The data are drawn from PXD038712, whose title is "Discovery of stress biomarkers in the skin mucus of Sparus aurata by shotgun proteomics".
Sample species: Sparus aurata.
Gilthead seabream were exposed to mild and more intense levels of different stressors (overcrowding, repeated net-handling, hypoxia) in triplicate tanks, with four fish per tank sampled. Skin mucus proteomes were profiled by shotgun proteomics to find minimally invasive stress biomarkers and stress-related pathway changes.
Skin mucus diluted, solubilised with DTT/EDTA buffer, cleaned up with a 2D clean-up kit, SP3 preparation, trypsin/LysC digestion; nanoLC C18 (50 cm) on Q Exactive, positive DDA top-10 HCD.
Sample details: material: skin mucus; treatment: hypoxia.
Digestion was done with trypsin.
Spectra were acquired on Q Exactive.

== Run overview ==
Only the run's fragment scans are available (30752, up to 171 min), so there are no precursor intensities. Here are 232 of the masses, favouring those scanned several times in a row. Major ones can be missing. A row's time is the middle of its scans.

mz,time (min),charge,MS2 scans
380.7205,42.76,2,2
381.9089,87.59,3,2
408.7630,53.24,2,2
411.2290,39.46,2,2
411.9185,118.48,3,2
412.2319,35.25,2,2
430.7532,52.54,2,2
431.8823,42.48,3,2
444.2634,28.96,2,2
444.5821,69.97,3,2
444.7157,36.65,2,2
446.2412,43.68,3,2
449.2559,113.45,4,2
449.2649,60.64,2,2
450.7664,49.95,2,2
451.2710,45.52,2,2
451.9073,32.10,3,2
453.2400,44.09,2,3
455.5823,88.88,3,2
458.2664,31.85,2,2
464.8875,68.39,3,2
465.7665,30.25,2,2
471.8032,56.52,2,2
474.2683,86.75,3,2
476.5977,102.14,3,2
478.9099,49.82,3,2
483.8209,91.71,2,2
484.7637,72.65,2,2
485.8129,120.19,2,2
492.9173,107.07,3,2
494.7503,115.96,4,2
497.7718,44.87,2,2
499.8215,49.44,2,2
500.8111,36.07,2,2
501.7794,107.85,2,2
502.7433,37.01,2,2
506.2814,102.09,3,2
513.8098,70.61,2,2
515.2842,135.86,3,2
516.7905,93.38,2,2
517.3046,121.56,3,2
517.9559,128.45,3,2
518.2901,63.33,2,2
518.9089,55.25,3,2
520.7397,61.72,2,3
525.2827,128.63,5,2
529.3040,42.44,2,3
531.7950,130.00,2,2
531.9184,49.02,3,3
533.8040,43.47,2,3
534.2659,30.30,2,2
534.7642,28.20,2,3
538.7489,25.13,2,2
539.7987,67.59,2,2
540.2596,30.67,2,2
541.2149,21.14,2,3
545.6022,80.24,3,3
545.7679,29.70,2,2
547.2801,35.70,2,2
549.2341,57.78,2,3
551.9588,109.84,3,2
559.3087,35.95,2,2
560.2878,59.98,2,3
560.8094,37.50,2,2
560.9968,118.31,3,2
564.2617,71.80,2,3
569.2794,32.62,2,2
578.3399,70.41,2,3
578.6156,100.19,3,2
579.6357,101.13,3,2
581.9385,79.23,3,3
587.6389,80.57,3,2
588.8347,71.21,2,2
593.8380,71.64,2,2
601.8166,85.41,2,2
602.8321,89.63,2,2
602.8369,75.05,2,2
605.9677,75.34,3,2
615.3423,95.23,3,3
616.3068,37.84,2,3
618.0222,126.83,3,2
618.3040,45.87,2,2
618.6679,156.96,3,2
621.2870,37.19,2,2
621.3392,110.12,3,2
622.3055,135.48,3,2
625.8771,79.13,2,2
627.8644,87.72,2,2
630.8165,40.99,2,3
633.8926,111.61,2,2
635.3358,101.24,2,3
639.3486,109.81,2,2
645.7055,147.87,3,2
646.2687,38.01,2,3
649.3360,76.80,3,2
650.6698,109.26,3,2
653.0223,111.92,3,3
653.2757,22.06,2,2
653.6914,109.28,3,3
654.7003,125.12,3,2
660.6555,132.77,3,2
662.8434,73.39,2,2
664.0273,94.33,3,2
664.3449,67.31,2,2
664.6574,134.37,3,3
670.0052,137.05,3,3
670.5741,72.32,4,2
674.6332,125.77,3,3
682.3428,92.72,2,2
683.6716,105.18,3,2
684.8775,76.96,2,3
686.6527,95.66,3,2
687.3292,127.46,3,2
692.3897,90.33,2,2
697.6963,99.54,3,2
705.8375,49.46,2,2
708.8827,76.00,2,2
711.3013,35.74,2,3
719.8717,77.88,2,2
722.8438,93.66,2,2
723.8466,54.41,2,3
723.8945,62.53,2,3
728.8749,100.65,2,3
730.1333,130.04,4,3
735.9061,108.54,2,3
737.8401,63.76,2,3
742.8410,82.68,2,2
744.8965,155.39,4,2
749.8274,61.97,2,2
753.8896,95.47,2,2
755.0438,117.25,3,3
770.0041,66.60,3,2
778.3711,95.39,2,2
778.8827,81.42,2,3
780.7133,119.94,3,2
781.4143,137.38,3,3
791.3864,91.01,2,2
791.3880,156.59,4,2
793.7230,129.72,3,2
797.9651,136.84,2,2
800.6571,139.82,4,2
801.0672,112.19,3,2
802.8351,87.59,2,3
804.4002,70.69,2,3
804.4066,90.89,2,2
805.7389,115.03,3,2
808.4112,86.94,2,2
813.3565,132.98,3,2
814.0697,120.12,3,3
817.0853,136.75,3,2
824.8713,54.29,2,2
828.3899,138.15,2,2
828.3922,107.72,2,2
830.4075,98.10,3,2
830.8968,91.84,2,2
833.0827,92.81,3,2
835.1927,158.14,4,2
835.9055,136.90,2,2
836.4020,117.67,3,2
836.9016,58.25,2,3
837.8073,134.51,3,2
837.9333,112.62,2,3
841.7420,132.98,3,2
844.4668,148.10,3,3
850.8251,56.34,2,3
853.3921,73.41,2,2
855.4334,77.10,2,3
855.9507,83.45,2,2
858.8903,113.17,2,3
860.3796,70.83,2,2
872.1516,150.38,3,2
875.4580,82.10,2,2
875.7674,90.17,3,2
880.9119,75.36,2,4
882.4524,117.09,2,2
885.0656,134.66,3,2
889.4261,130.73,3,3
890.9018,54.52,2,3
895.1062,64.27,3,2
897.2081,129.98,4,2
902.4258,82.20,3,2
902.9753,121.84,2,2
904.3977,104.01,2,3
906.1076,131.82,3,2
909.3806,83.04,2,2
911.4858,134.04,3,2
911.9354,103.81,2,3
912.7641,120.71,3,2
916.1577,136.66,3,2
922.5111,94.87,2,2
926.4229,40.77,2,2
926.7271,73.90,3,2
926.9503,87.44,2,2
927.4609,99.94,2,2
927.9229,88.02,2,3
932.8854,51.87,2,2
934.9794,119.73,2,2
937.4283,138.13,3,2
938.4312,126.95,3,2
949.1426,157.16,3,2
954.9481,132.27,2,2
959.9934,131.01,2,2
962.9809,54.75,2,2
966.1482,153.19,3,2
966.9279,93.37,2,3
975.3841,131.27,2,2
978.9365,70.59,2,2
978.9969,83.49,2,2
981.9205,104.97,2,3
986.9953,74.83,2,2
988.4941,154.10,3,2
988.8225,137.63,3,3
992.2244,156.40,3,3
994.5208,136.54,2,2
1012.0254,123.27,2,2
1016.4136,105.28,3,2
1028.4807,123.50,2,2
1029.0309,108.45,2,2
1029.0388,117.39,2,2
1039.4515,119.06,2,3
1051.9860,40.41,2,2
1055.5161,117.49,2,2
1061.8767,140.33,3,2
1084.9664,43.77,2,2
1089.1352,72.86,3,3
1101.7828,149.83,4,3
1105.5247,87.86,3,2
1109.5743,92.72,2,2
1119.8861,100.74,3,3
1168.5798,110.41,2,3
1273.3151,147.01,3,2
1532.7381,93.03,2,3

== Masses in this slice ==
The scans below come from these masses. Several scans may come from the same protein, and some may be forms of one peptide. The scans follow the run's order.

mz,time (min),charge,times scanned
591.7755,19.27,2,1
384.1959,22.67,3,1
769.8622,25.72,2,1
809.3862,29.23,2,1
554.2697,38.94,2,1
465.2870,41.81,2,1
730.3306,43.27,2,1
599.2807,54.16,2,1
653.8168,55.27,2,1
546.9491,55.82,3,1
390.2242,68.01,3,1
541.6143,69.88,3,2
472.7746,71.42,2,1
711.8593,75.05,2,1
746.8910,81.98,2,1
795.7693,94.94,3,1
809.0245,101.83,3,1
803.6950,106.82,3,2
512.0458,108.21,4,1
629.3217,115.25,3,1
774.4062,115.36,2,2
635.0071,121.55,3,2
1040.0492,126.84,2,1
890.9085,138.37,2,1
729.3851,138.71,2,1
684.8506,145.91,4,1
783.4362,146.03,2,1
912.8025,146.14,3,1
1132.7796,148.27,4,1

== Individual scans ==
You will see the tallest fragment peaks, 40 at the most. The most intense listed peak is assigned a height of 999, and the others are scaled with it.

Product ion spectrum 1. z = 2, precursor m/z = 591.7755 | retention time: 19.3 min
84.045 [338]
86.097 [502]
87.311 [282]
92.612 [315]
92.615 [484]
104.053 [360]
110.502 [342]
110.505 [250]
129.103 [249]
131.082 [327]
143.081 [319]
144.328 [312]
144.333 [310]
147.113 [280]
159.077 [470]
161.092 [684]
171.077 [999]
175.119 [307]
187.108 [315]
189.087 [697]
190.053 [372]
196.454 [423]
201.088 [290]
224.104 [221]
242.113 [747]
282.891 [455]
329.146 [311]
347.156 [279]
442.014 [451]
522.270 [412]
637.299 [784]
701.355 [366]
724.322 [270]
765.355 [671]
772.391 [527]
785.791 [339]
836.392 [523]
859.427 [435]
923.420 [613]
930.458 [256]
Candidate: TSASAQDSM[+15.9949]IR (prob. 0.99)
From: Platelet-activating factor acetylhydrolase (PLA2G7, A0A671VME2)
Peak labels:
  175.119 y1
  522.270 y4
  637.299 y5
  765.355 y6
  836.392 y7
  923.420 y8
  189.087 b2
  347.156 b4
  701.355 y6-CH4SO
  772.391 y7-CH4SO
  859.427 y8-CH4SO
  930.458 y9-CH4SO
  171.077 b2-H2O
  242.113 b3-H2O
  329.146 b4-H2O
  161.092 a2
  131.082 int. SA-CO
  159.077 int. SA
  84.045 immonium Q-NH3
  86.097 immonium L/I
  104.053 immonium M

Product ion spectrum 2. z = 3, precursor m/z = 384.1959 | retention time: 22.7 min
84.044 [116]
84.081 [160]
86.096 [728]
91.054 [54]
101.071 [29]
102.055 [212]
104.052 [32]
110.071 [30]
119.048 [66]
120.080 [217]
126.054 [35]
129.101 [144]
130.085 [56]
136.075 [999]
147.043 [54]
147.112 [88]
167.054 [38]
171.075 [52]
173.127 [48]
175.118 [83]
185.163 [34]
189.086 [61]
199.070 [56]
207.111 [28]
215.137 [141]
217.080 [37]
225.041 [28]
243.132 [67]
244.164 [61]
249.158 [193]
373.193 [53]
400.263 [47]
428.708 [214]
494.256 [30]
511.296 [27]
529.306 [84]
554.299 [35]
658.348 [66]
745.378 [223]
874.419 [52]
Candidate: YLESEERPK (prob. 0.99)
From: Heat shock protein 4a (HSPA4, A0A671TS23)
Peak labels:
  147.112 y1
  244.164 y2
  400.263 y3
  529.306 y4
  658.348 y5
  745.378 y6
  373.193 y6^2
  874.419 y7
  494.256 y8^2
  129.101 y1-H2O
  130.085 y1-NH3
  511.296 y4-H2O
  428.708 y7-H2O^2
  249.158 a2
  189.086 int. ES-CO
  199.070 int. ES-H2O
  215.137 int. LE-CO
  217.080 int. ES
  243.132 int. LE
  84.044 immonium E-H2O
  84.081 immonium K-NH3
  86.096 immonium L/I
  102.055 immonium E
  136.075 immonium Y

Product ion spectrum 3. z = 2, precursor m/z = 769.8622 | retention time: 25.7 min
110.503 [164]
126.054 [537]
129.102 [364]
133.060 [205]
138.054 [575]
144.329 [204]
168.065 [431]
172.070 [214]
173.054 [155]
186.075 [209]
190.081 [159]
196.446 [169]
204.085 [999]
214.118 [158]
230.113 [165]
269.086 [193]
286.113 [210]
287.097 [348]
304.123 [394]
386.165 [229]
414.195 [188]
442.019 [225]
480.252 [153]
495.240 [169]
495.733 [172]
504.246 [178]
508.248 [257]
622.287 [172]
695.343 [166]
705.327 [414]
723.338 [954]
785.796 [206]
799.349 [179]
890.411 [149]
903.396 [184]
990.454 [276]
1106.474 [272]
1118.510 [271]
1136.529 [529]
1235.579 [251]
Candidate: AAIDHGGTPSTQVNGN (prob. 0.90)
From: PHD finger protein 6 (PHF6, A0A671X141)
Peak labels:
  133.060 y1
  190.081 y2
  304.123 y3
  508.248 b5
  622.287 b7
  723.338 b8
  1136.529 b12
  172.070 y2-H2O
  173.054 y2-NH3
  286.113 y3-H2O
  287.097 y3-NH3
  386.165 y4-NH3
  799.349 y8-NH3
  705.327 b8-H2O
  990.454 b11-H2O
  495.733 b11-H2O^2
  1118.510 b12-H2O
  480.252 a5
  695.343 a8
  214.118 int. VN
  230.113 int. TQ
  414.195 int. PSTQ

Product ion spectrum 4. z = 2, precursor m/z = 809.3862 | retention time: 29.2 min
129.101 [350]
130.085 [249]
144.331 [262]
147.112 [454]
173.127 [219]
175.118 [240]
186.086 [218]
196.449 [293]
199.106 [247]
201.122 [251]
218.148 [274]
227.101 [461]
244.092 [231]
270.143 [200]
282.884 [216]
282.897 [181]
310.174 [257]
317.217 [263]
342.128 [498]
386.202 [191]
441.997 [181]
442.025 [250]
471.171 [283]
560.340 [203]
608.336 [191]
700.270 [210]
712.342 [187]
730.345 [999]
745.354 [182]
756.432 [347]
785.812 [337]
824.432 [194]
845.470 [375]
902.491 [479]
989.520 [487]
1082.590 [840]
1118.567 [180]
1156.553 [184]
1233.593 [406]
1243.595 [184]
Candidate: SAPEDESGPSTSGVVAK (prob. 0.99)
From: RING-type E3 ubiquitin-protein ligase PPIL2 (PPIL2, A0A671U9C7)
Peak labels:
  147.112 y1
  218.148 y2
  317.217 y3
  560.340 y6
  845.470 y9
  902.491 y10
  989.520 y11
  1118.567 y12
  1233.593 y13
  730.345 y15^2
  129.101 y1-H2O
  130.085 y1-NH3
  201.122 y2-NH3
  342.128 int. PED
  471.171 int. PEDE

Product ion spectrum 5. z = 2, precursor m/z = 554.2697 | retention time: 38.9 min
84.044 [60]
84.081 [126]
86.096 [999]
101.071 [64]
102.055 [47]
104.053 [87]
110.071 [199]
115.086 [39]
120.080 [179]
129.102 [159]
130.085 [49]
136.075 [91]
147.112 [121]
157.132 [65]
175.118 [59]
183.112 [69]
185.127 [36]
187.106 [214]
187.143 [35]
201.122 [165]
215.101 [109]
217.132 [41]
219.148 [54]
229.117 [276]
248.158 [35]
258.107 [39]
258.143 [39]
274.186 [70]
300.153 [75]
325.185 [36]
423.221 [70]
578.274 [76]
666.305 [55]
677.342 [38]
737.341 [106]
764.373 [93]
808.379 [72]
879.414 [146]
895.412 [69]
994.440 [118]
Candidate: IDAAANEFEK (prob. 0.99)
From: Protein transport protein Sec31A (SEC31A, A0A671WPR0)
Peak labels:
  147.112 y1
  423.221 y3
  666.305 y5
  737.341 y6
  808.379 y7
  879.414 y8
  994.440 y9
  229.117 b2
  300.153 b3
  129.102 y1-H2O
  130.085 y1-NH3
  258.143 y2-H2O
  201.122 a2
  258.107 int. DAA
  84.044 immonium E-H2O
  84.081 immonium K-NH3
  86.096 immonium L/I
  102.055 immonium E
  120.080 immonium F

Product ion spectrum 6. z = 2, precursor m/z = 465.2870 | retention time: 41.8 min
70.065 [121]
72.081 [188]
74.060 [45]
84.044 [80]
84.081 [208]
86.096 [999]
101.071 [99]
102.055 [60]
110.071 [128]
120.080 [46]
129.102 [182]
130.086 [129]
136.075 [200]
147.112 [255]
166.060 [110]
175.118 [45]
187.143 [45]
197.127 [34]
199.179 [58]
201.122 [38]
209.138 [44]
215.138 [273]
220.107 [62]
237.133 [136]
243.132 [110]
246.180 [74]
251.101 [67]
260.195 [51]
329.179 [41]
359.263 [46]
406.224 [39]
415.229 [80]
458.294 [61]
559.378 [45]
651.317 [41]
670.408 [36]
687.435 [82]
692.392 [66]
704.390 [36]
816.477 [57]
Candidate: LEQSIIVK (prob. 0.99)
From: peptidylprolyl isomerase (FKBP4, A0A671VQE1)
Peak labels:
  147.112 y1
  246.180 y2
  359.263 y3
  559.378 y5
  687.435 y6
  816.477 y7
  243.132 b2
  129.102 y1-H2O
  130.086 y1-NH3
  670.408 y6-NH3
  215.138 a2
  201.122 int. SI
  329.179 int. QSI
  72.081 immonium V
  84.044 immonium E-H2O
  84.081 immonium K-NH3
  86.096 immonium L/I
  101.071 immonium Q
  102.055 immonium E

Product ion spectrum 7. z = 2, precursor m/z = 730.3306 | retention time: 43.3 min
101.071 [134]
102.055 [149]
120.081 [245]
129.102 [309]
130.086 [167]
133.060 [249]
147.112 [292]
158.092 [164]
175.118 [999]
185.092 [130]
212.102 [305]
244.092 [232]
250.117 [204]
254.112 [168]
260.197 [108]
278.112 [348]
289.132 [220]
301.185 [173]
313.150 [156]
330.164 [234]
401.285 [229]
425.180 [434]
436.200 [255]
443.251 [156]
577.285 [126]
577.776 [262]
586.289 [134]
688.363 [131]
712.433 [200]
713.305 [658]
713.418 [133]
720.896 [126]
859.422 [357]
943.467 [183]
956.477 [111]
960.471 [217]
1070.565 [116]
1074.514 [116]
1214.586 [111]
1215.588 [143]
Candidate: [+42.0106]-MDPNTGNSASAAGPK (prob. 0.99)
From: Diaphanous related formin 1 (DIAPH1, A0A671UCZ0)
Peak labels:
  147.112 y1
  301.185 y3
  688.363 y8
  859.422 y10
  960.471 y11
  1074.514 y12
  586.289 y13^2
  129.102 y1-H2O
  130.086 y1-NH3
  577.285 y13-H2O^2
  577.776 y13-NH3^2
  313.150 int. PNT

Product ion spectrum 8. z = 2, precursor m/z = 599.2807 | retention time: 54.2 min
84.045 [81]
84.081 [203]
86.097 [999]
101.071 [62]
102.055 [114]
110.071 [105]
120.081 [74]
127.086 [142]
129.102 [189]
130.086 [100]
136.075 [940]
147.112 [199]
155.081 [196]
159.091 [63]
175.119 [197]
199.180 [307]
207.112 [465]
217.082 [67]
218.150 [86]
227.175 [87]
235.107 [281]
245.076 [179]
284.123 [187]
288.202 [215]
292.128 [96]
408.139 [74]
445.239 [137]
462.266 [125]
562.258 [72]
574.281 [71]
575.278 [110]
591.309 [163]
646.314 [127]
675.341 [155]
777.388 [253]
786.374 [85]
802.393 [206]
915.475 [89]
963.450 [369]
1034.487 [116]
Candidate: YAGEWETSVR (prob. 0.99)
From: Isoleucine--tRNA ligase, cytoplasmic (IARS1, A0A671U5C9)
Peak labels:
  175.119 y1
  462.266 y4
  591.309 y5
  777.388 y6
  963.450 y8
  1034.487 y9
  235.107 b2
  292.128 b3
  445.239 y4-NH3
  574.281 y5-NH3
  207.112 a2
  84.045 immonium E-H2O
  102.055 immonium E
  136.075 immonium Y
  159.091 immonium W

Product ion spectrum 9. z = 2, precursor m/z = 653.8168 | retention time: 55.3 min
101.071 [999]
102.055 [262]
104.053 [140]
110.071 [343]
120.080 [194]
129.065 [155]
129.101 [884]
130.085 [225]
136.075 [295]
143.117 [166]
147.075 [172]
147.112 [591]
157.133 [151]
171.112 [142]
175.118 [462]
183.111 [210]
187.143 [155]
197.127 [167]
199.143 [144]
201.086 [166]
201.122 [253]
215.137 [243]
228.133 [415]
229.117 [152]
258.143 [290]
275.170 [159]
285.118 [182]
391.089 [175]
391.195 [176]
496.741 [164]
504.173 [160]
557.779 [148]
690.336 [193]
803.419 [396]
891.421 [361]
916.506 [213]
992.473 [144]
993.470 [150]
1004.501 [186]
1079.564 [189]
Candidate: SSQIC[+57.0215]DDLIQK (prob. 0.90)
From: Kinase (itpka, A0A671YP25)
Peak labels:
  147.112 y1
  275.170 y2
  891.421 y7
  1004.501 y8
  129.101 y1-H2O
  130.085 y1-NH3
  258.143 y2-NH3
  557.779 y9-H2O^2
  285.118 b3-H2O
  147.075 a2
  391.089 int. C[+57.0215]DD
  504.173 int. IC[+57.0215]DD
  101.071 immonium Q

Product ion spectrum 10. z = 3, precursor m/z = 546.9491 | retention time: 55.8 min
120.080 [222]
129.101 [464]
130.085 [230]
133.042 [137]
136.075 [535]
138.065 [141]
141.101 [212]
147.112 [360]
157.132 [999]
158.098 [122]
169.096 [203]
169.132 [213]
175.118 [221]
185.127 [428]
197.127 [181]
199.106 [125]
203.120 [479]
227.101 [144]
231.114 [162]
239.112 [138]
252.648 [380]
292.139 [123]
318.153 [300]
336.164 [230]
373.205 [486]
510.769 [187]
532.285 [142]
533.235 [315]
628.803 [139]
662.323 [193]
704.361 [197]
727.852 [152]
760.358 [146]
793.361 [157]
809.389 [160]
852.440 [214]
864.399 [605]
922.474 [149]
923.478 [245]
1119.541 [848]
Candidate: LAPTHPVYNIC[+57.0215]PEK (prob. 0.99)
From: Protein farnesyltransferase subunit beta (FNTB, A0A671WKV3)
Peak labels:
  147.112 y1
  373.205 y3
  533.235 y4
  760.358 y6
  1119.541 y9
  628.803 y10^2
  727.852 y12^2
  185.127 b2
  129.101 y1-H2O
  130.085 y1-NH3
  157.132 a2
  141.101 int. AP-CO
  169.096 int. AP
  169.132 int. PV-CO
  197.127 int. PV
  199.106 int. PT
  227.101 int. PE
  239.112 int. TH
  318.153 int. PTH-H2O
  336.164 int. PTH
  532.285 int. PTHPV
  133.042 immonium C(cam)
  136.075 immonium Y

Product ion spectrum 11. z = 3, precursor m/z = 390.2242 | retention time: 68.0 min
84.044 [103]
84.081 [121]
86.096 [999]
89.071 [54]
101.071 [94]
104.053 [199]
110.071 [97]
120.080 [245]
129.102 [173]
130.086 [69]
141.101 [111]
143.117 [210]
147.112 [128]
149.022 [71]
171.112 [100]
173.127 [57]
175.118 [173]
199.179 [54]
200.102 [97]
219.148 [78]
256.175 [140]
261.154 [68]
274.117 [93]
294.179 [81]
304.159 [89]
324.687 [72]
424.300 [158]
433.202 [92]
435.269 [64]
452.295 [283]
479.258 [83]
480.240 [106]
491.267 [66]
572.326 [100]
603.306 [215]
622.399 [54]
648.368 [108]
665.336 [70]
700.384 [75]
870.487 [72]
Candidate: VAQAVQHFLR (prob. 0.99)
From: Protein farnesyltransferase subunit beta (FNTB, A0A671WKV3)
Peak labels:
  175.118 y1
  435.269 y3
  572.326 y4
  700.384 y5
  870.487 y7
  171.112 b2
  491.267 y8-NH3^2
  143.117 a2
  200.102 int. AQ
  84.044 immonium Q-NH3
  86.096 immonium L/I
  101.071 immonium Q
  110.071 immonium H
  120.080 immonium F
Likely co-fragmented peptide: RVPVLGLEER [z=3] - b2 256.175, y2 304.159, y3 433.202, b4 452.295, y5 603.306, b6 622.399

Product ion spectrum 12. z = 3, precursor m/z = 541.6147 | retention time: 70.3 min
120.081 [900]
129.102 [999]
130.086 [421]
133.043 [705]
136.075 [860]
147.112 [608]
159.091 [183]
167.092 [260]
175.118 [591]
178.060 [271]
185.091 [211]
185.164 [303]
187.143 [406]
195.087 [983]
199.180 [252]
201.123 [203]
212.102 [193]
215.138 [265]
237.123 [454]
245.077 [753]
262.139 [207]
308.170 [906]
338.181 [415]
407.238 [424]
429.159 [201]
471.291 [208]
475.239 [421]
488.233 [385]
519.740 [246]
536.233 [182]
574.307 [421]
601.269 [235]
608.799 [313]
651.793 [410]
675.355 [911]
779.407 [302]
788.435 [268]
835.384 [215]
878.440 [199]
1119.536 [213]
Candidate: GHLVPSDEITVHYR (prob. 0.99)
From: Isoleucine--tRNA ligase, cytoplasmic (IARS1, A0A671U5C9)
Peak labels:
  175.118 y1
  338.181 y2
  475.239 y3
  574.307 y4
  675.355 y5
  788.435 y6
  1119.536 y9
  608.799 y10^2
  195.087 b2
  308.170 b3
  407.238 b4
  835.384 b8
  167.092 a2
  185.091 int. PS
  187.143 int. IT-CO
  201.123 int. TV
  215.138 int. IT
  245.077 int. DE
  429.159 int. PSDE
  136.075 immonium Y

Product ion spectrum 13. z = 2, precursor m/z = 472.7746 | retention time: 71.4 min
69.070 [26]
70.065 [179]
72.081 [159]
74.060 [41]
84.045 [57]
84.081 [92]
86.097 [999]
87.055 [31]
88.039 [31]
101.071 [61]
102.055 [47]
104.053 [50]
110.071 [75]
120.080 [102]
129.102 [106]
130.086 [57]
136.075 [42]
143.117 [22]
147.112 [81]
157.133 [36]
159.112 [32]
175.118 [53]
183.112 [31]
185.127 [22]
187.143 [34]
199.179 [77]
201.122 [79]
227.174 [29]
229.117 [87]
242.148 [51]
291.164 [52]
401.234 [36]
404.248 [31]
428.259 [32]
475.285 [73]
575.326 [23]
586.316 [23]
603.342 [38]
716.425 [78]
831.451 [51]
Candidate: IDLQALSGK (prob. 0.99)
From: Isoleucine--tRNA ligase, cytoplasmic (IARS1, A0A671U5C9)
Peak labels:
  147.112 y1
  291.164 y3
  404.248 y4
  475.285 y5
  603.342 y6
  716.425 y7
  831.451 y8
  229.117 b2
  129.102 y1-H2O
  130.086 y1-NH3
  586.316 y6-NH3
  201.122 a2
  157.133 int. AL-CO
  185.127 int. AL
  242.148 int. LQ
  84.045 immonium Q-NH3
  84.081 immonium K-NH3
  86.097 immonium L/I
  88.039 immonium D
  101.071 immonium Q

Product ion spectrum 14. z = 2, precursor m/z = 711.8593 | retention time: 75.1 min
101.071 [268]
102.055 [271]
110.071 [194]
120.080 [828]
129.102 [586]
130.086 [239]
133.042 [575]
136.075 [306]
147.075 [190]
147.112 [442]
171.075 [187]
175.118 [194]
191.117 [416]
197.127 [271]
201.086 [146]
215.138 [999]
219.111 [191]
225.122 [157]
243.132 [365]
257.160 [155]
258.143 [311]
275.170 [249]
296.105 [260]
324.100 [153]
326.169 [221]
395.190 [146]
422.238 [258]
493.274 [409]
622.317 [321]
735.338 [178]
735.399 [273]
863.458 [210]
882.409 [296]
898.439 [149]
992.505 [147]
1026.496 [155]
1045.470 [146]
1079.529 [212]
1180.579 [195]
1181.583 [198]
Candidate: ELTSEQLEAFQK (prob. 0.99)
From: Isoleucine--tRNA ligase, cytoplasmic (IARS1, A0A671U5C9)
Peak labels:
  147.112 y1
  275.170 y2
  422.238 y3
  493.274 y4
  622.317 y5
  735.399 y6
  863.458 y7
  992.505 y8
  1079.529 y9
  1180.579 y10
  243.132 b2
  129.102 y1-H2O
  130.086 y1-NH3
  257.160 y2-H2O
  258.143 y2-NH3
  225.122 b2-H2O
  326.169 b3-H2O
  102.055 a1
  215.138 a2
  191.117 int. AF-CO
  201.086 int. EA
  219.111 int. AF
  101.071 immonium Q
  120.080 immonium F
  1181.583 y10+i

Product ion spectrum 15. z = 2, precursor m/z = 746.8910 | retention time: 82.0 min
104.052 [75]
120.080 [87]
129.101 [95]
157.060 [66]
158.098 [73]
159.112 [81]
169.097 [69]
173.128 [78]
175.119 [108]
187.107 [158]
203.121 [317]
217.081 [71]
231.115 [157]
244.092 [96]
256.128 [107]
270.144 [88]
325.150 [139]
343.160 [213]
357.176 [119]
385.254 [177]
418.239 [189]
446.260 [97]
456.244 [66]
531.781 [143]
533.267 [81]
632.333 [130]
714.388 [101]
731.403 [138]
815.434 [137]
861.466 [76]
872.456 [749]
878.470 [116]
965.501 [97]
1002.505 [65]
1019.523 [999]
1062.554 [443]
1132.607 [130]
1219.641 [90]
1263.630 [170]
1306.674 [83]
Candidate: VSSSIFGTNNTPLR (prob. 0.99)
From: Isoleucine--tRNA ligase, cytoplasmic (IARS1, A0A671U5C9)
Peak labels:
  175.119 y1
  385.254 y3
  714.388 y6
  815.434 y7
  872.456 y8
  1019.523 y9
  1132.607 y10
  1219.641 y11
  1306.674 y12
  187.107 b2
  1002.505 y9-NH3
  169.097 b2-H2O
  256.128 b3-H2O
  343.160 b4-H2O
  456.244 b5-H2O
  159.112 a2
  120.080 immonium F

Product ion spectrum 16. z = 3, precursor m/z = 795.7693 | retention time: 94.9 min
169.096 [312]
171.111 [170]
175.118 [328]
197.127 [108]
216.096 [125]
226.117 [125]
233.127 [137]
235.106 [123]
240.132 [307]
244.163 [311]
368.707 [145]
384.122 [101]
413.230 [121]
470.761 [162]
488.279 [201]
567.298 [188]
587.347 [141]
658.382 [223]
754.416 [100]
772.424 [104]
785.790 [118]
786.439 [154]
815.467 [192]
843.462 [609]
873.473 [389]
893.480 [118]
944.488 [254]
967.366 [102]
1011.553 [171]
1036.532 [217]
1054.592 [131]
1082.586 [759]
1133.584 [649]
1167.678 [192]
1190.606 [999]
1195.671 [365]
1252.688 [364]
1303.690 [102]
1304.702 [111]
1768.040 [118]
Candidate: RIVNTTSAPAAIGPYSQAVVVDR (prob. 0.99)
From: 2-iminobutanoate/2-iminopropanoate deaminase (RIDA, A0A671TWX8)
Peak labels:
  175.118 y1
  488.279 y4
  587.347 y5
  658.382 y6
  786.439 y7
  873.473 y8
  1036.532 y9
  1133.584 y10
  567.298 y10^2
  1190.606 y11
  1303.690 y12
  772.424 b7
  843.462 b8
  470.761 b9^2
  1011.553 b10
  1082.586 b11
  1195.671 b12
  1252.688 b13
  754.416 b7-H2O
  413.230 b8-H2O^2
  815.467 a8
  1054.592 a11
  1167.678 a12
  169.096 int. AP
  171.111 int. IG
  216.096 int. NT
  240.132 int. APA
  1304.702 y12+i

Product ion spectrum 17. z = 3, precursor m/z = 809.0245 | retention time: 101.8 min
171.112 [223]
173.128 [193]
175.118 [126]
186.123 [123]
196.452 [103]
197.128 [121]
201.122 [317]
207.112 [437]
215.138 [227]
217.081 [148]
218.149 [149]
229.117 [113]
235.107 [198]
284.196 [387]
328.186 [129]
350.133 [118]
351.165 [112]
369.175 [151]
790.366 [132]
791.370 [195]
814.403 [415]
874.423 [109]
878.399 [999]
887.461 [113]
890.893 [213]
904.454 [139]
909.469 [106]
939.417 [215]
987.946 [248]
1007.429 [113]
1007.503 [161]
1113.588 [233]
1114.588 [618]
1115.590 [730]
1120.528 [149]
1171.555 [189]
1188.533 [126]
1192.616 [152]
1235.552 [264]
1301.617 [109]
Candidate: SFDTPPPPM[+15.9949]DEGHDFYQTISK (prob. 0.90)
From: Phosphoglycerate mutase (pgam1b, A0A671TEY4)
Peak labels:
  890.893 y15^2
  939.417 y16^2
  987.946 y17^2
  235.107 b2
  350.133 b3
  1120.528 y9-H2O
  207.112 a2

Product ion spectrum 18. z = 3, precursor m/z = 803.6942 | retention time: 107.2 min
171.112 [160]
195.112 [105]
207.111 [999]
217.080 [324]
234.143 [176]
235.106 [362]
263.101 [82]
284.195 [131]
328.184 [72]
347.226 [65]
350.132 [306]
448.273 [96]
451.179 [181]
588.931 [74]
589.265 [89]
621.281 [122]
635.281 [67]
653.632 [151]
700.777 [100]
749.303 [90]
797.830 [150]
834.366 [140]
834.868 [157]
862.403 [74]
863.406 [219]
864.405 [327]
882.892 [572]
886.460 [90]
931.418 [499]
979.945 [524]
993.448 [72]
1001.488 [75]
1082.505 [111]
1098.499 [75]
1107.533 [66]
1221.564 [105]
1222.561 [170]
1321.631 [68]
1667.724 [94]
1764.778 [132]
Against scan 17, the neutral mass is about 15.99 Da lighter. Shared peaks include that scan's b2 and b3. Moved by the same mass, divided by the ion's charge: that scan's y15^2 to 882.892, y16^2 to 931.418, y17^2 to 979.945.
Candidate: SFDTPPPPMDEGHDFYQTISK (prob. 0.99)
From: Phosphoglycerate mutase (pgam1b, A0A671TEY4)
Peak labels:
  234.143 y2
  347.226 y3
  448.273 y4
  886.460 y7
  1001.488 y8
  1667.724 y14
  834.366 y14^2
  1764.778 y15
  882.892 y15^2
  931.418 y16^2
  979.945 y17^2
  235.106 b2
  350.132 b3
  451.179 b4
  207.111 a2
  195.112 int. PP
  217.080 int. DT
  263.101 int. FD
  635.281 int. PPPPMD
  834.868 y14^2+i

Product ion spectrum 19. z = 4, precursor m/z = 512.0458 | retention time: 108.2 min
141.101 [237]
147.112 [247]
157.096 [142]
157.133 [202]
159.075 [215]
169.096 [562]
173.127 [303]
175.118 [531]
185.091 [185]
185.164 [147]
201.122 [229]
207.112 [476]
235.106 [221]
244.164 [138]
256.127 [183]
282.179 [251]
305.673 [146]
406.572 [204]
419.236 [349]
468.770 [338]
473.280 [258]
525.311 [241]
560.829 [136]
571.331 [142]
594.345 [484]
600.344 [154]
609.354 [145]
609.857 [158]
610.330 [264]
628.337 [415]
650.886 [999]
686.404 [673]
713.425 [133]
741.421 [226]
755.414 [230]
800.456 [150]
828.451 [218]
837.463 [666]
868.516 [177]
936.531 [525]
Candidate: LREQTLSPAIVGGLHNIAR (prob. 0.99)
From: Protein transport protein Sec31A (SEC31A, A0A671WPR0)
Peak labels:
  175.118 y1
  473.280 y4
  305.673 y5^2
  837.463 y8
  419.236 y8^2
  936.531 y9
  468.770 y9^2
  525.311 y10^2
  560.829 y11^2
  609.354 y12^2
  406.572 y12^3
  628.337 b5
  741.421 b6
  828.451 b7
  610.330 b5-H2O
  600.344 a5
  713.425 a6
  800.456 a7
  256.127 int. SPA
  282.179 int. PAI
  609.857 y12^2+i

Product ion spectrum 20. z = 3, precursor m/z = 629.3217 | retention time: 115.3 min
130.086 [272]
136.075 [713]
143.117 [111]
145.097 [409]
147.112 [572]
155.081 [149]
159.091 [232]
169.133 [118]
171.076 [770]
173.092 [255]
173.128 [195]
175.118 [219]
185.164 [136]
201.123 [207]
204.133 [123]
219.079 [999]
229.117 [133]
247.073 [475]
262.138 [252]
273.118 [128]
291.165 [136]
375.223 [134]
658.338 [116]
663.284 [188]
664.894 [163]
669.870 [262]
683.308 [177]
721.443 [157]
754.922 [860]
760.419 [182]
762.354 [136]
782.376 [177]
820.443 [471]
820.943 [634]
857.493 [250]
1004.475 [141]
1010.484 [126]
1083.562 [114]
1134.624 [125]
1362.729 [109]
Candidate: DMMGLVRPNITGPELDK (prob. 0.99)
From: Secretagogin (SCGN, A0A671TMR7)
Peak labels:
  147.112 y1
  262.138 y2
  375.223 y3
  658.338 y6
  1083.562 y10
  669.870 y12^2
  754.922 y14^2
  820.443 y15^2
  247.073 b2
  130.086 y1-NH3
  219.079 a2
  155.081 int. GP
  201.123 int. LD-CO
  229.117 int. LD
  820.943 y15^2+i

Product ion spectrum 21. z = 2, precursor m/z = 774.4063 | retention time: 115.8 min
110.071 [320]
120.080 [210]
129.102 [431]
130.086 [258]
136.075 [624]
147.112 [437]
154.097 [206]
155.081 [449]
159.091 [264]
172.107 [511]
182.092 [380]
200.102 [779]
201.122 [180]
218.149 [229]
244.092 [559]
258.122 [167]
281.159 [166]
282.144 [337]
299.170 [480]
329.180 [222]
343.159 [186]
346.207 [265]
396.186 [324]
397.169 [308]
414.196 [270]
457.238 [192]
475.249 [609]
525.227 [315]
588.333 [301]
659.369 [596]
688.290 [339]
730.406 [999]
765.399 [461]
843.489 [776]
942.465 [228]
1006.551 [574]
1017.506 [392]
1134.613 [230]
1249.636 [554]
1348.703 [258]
Candidate: no reliable match

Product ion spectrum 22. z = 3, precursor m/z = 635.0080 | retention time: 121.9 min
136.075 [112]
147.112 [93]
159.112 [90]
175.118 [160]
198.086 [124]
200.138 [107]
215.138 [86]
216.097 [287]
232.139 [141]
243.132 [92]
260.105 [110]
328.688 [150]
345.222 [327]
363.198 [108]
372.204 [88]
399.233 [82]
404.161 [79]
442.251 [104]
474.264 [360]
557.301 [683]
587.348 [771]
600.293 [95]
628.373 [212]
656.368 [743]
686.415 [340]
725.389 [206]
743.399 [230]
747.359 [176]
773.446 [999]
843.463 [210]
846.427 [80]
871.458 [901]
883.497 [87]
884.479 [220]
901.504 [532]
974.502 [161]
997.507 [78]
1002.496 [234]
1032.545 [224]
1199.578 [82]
Candidate: RIESAVSQMQSVIELGR (prob. 0.99)
From: Isoleucine--tRNA ligase, cytoplasmic (IARS1, A0A671U5C9)
Peak labels:
  175.118 y1
  232.139 y2
  345.222 y3
  474.264 y4
  587.348 y5
  686.415 y6
  773.446 y7
  901.504 y8
  1032.545 y9
  399.233 b3
  557.301 b5
  656.368 b6
  328.688 b6^2
  743.399 b7
  372.204 b7^2
  871.458 b8
  1002.496 b9
  883.497 y8-H2O
  884.479 y8-NH3
  442.251 y8-H2O^2
  725.389 b7-H2O
  363.198 b7-H2O^2
  1199.578 b11-H2O
  600.293 b11-H2O^2
  628.373 a6
  843.463 a8
  974.502 a9
  198.086 int. SQ-H2O
  215.138 int. IE-CO
  216.097 int. SQ
  243.132 int. IE
  260.105 int. QM

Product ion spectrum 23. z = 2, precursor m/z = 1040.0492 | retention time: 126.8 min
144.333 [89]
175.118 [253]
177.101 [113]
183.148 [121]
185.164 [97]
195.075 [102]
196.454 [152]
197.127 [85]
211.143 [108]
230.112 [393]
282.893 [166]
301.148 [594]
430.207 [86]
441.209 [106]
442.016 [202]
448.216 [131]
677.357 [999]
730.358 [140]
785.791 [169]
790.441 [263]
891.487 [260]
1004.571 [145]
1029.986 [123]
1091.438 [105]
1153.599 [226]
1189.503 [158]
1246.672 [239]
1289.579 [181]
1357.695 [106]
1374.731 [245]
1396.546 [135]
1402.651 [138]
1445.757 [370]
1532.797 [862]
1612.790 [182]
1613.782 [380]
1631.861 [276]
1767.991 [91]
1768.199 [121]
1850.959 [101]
Candidate: TQAFVSAQNQLTLPYLER (prob. 0.99)
From: Prolyl endopeptidase (PREP, A0A671WEK2)
Peak labels:
  175.118 y1
  677.357 y5
  790.441 y6
  891.487 y7
  1004.571 y8
  1246.672 y10
  1374.731 y11
  1445.757 y12
  1532.797 y13
  1631.861 y14
  230.112 b2
  301.148 b3
  448.216 b4
  1357.695 y11-NH3
  430.207 b4-H2O
  183.148 int. LP-CO
  211.143 int. LP

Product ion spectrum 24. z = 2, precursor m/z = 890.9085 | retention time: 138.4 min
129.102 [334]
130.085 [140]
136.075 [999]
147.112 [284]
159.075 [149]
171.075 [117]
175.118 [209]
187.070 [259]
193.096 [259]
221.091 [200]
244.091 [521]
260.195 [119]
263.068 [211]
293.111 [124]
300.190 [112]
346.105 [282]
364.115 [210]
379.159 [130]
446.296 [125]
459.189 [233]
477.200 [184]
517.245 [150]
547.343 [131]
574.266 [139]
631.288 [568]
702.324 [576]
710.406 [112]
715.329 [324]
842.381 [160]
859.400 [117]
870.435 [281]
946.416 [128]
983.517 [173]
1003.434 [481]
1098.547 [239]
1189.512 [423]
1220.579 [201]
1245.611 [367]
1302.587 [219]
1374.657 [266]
Candidate: DAGYEFDIC[+57.0215]YTSVLK (prob. 0.99)
From: Phosphoglycerate mutase (pgam1b, A0A671TEY4)
Peak labels:
  147.112 y1
  260.195 y2
  446.296 y4
  547.343 y5
  710.406 y6
  870.435 y7
  983.517 y8
  1098.547 y9
  1245.611 y10
  1374.657 y11
  187.070 b2
  244.091 b3
  129.102 y1-H2O
  130.085 y1-NH3
  159.075 a2
  193.096 int. GY-CO
  221.091 int. GY
  293.111 int. YE
  300.190 int. SVL
  136.075 immonium Y

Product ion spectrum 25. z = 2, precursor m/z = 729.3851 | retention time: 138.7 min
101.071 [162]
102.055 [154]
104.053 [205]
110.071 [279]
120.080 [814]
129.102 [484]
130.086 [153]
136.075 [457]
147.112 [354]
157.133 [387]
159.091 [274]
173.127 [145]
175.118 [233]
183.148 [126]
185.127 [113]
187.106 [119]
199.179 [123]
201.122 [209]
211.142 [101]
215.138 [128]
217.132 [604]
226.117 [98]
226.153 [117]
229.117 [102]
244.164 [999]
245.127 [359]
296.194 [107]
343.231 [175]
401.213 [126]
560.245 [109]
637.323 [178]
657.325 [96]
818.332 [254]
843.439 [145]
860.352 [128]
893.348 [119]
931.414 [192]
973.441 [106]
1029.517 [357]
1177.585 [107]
Candidate: ALPFWEEEIVPK (prob. 0.99)
From: Phosphoglycerate mutase (pgam1b, A0A671TEY4)
Peak labels:
  147.112 y1
  244.164 y2
  343.231 y3
  843.439 y7
  1029.517 y8
  637.323 y10^2
  185.127 b2
  129.102 y1-H2O
  130.086 y1-NH3
  226.153 y2-H2O
  157.133 a2
  183.148 int. LP-CO
  211.142 int. LP
  217.132 int. PF-CO
  245.127 int. PF
  560.245 int. PFWE
  818.332 int. PFWEEE
  102.055 immonium E
  120.080 immonium F
  159.091 immonium W

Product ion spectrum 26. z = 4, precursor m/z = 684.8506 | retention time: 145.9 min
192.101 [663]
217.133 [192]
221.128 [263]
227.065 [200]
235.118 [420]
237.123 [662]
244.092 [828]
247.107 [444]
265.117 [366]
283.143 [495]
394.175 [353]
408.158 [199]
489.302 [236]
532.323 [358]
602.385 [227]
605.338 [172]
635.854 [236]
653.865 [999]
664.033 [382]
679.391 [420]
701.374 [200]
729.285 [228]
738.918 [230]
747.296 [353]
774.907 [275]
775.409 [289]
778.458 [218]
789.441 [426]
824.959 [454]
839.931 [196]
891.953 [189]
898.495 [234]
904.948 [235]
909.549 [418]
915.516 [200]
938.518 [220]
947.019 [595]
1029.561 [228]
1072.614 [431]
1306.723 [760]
Candidate: YTFYDGPPFATGLPHYGHILAGTIK (prob. 0.99)
From: Isoleucine--tRNA ligase, cytoplasmic (IARS1, A0A671U5C9)
Peak labels:
  489.302 y5
  602.385 y6
  909.549 y9
  1072.614 y10
  605.338 y11^2
  1306.723 y12
  653.865 y12^2
  738.918 y14^2
  789.441 y15^2
  824.959 y16^2
  898.495 y17^2
  947.019 y18^2
  664.033 y19^3
  265.117 b2
  747.296 b6
  247.107 b2-H2O
  394.175 b3-H2O
  729.285 b6-H2O
  237.123 a2
  235.118 int. PH

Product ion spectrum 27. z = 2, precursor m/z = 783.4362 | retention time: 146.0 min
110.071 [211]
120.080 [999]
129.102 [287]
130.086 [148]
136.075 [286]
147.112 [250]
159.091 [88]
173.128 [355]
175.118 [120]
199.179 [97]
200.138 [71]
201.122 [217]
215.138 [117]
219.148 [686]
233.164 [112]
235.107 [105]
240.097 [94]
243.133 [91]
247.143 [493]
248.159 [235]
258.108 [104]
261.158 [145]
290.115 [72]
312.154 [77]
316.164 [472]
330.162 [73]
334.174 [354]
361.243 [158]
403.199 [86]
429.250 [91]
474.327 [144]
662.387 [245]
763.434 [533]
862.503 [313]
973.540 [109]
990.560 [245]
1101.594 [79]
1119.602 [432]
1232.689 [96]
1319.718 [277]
Candidate: VFSIEQVTGMLLTK (prob. 0.99)
From: Heat shock protein 4a (HSPA4, A0A671TS23)
Peak labels:
  147.112 y1
  248.159 y2
  361.243 y3
  474.327 y4
  662.387 y6
  763.434 y7
  862.503 y8
  990.560 y9
  1119.602 y10
  1232.689 y11
  1319.718 y12
  247.143 b2
  334.174 b3
  129.102 y1-H2O
  130.086 y1-NH3
  973.540 y9-NH3
  1101.594 y10-H2O
  316.164 b3-H2O
  429.250 b4-H2O
  219.148 a2
  173.128 int. SI-CO
  201.122 int. SI
  215.138 int. LT
  235.107 int. FS
  240.097 int. EQ-H2O
  243.133 int. IE
  258.108 int. EQ
  290.115 int. TGM
  312.154 int. SIE-H2O
  330.162 int. SIE
  403.199 int. TGML
  120.080 immonium F

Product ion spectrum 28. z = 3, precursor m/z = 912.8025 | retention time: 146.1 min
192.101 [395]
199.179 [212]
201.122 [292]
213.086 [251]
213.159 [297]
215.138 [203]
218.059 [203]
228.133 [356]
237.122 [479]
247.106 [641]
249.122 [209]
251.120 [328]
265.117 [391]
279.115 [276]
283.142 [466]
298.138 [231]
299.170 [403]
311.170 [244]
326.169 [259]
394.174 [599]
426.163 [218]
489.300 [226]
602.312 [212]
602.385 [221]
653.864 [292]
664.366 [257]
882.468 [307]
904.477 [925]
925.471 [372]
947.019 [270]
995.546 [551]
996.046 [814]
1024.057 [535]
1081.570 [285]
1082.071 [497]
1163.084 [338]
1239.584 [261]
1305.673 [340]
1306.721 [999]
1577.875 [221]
Same neutral mass as scan 26, at another charge and at about the same time. The peaks in common include that scan's b2, y5, y6, y12, y12^2 and y18^2.
Candidate: YTFYDGPPFATGLPHYGHILAGTIK (prob. 0.90)
From: Isoleucine--tRNA ligase, cytoplasmic (IARS1, A0A671U5C9)
Peak labels:
  489.300 y5
  602.385 y6
  1306.721 y12
  653.864 y12^2
  1577.875 y15
  947.019 y18^2
  995.546 y19^2
  1024.057 y20^2
  1081.570 y21^2
  265.117 b2
  201.122 y4-NH3^2
  247.106 b2-H2O
  394.174 b3-H2O
  237.122 a2
  215.138 int. TI
  249.122 int. TF
  426.163 int. FYD
  996.046 y19^2+i
  1082.071 y21^2+i

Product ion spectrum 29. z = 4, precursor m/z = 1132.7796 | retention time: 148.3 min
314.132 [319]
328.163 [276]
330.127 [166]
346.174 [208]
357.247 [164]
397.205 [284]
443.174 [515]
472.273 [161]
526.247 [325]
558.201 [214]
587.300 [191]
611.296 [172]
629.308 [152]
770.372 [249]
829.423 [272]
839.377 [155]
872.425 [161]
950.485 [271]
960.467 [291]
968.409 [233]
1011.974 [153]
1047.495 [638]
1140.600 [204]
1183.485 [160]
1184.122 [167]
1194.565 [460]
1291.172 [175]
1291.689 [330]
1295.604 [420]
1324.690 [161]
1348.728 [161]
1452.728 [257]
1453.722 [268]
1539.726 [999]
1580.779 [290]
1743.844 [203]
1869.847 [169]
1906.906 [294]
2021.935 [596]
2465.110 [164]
Candidate: ISVEEALAHPYLEQYYDPTDEPVAEEPFTFSMELDDLPK (prob. 0.90)
From: Mitogen-activated protein kinase (MAPK3, A0A671UCI2)
Peak labels:
  357.247 y3
  472.273 y4
  587.300 y5
  829.423 y7
  960.467 y8
  1047.495 y9
  1194.565 y10
  1295.604 y11
  1539.726 y13
  770.372 y13^2
  629.308 b6
  950.485 b9
  1452.728 b13
  1580.779 b14
  1743.844 b15
  872.425 b15^2
  1906.906 b16
  2021.935 b17
  611.296 b6-H2O
  314.132 int. DPT
  328.163 int. PFT-H2O
  330.127 int. EEA
  346.174 int. PFT
  397.205 int. EPVA
  443.174 int. PTDE
  526.247 int. PVAEE
  1453.722 b13+i

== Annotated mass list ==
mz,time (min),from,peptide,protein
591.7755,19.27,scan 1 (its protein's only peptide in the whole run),TSASAQDSM[+15.9949]IR,PLA2G7 (rests on one peptide)
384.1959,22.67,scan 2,YLESEERPK,HSPA4
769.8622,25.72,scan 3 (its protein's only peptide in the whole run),AAIDHGGTPSTQVNGN,PHF6 (rests on one peptide)
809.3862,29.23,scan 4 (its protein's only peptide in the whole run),SAPEDESGPSTSGVVAK,PPIL2 (rests on one peptide)
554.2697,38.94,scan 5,IDAAANEFEK,SEC31A
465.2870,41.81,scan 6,LEQSIIVK,FKBP4
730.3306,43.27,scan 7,[+42.0106]-MDPNTGNSASAAGPK,DIAPH1
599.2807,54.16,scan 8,YAGEWETSVR,IARS1
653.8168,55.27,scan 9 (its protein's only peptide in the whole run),SSQIC[+57.0215]DDLIQK,itpka (rests on one peptide)
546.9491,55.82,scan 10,LAPTHPVYNIC[+57.0215]PEK,FNTB
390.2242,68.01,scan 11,VAQAVQHFLR,FNTB
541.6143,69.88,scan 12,GHLVPSDEITVHYR,IARS1
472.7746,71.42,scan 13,IDLQALSGK,IARS1
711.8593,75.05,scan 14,ELTSEQLEAFQK,IARS1
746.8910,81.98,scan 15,VSSSIFGTNNTPLR,IARS1
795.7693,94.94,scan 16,RIVNTTSAPAAIGPYSQAVVVDR,RIDA
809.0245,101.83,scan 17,SFDTPPPPM[+15.9949]DEGHDFYQTISK,pgam1b
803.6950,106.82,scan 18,SFDTPPPPMDEGHDFYQTISK,pgam1b
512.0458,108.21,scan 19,LREQTLSPAIVGGLHNIAR,SEC31A
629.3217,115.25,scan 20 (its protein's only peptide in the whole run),DMMGLVRPNITGPELDK,SCGN (rests on one peptide)
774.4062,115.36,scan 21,unassigned,-
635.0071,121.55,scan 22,RIESAVSQMQSVIELGR,IARS1
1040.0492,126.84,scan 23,TQAFVSAQNQLTLPYLER,PREP
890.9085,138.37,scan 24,DAGYEFDIC[+57.0215]YTSVLK,pgam1b
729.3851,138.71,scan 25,ALPFWEEEIVPK,pgam1b
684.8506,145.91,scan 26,YTFYDGPPFATGLPHYGHILAGTIK,IARS1
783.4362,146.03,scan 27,VFSIEQVTGMLLTK,HSPA4
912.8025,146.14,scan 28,YTFYDGPPFATGLPHYGHILAGTIK,IARS1
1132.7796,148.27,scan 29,ISVEEALAHPYLEQYYDPTDEPVAEEPFTFSMELDDLPK,MAPK3

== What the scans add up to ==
- Scans 2 and 27: 2 peptides of Heat shock protein 4a (HSPA4, A0A671TS23). These scans cover residues 111-124 and 687-695 of its 837 residues.
- Scans 5 and 19: 2 peptides of Protein transport protein Sec31A (SEC31A, A0A671WPR0). These scans cover residues 457-466 and 1400-1418 of its 1463 residues.
- Scans 8, 12, 13, 14, 15, 22, 26 and 28: 7 peptides of Isoleucine--tRNA ligase, cytoplasmic (IARS1, A0A671U5C9). These scans cover residues 67-91, 153-162, 843-859, 944-955, 1027-1040, 1148-1161 and 1173-1181 of its 1294 residues.
- Scans 10 and 11: 2 peptides of Protein farnesyltransferase subunit beta (FNTB, A0A671WKV3). These scans cover residues 379-402 of its 434 residues.
- Scans 17, 18, 24 and 25: 3 peptides of Phosphoglycerate mutase (pgam1b, A0A671TEY4). These scans cover residues 47-61, 118-138 and 163-174 of its 254 residues.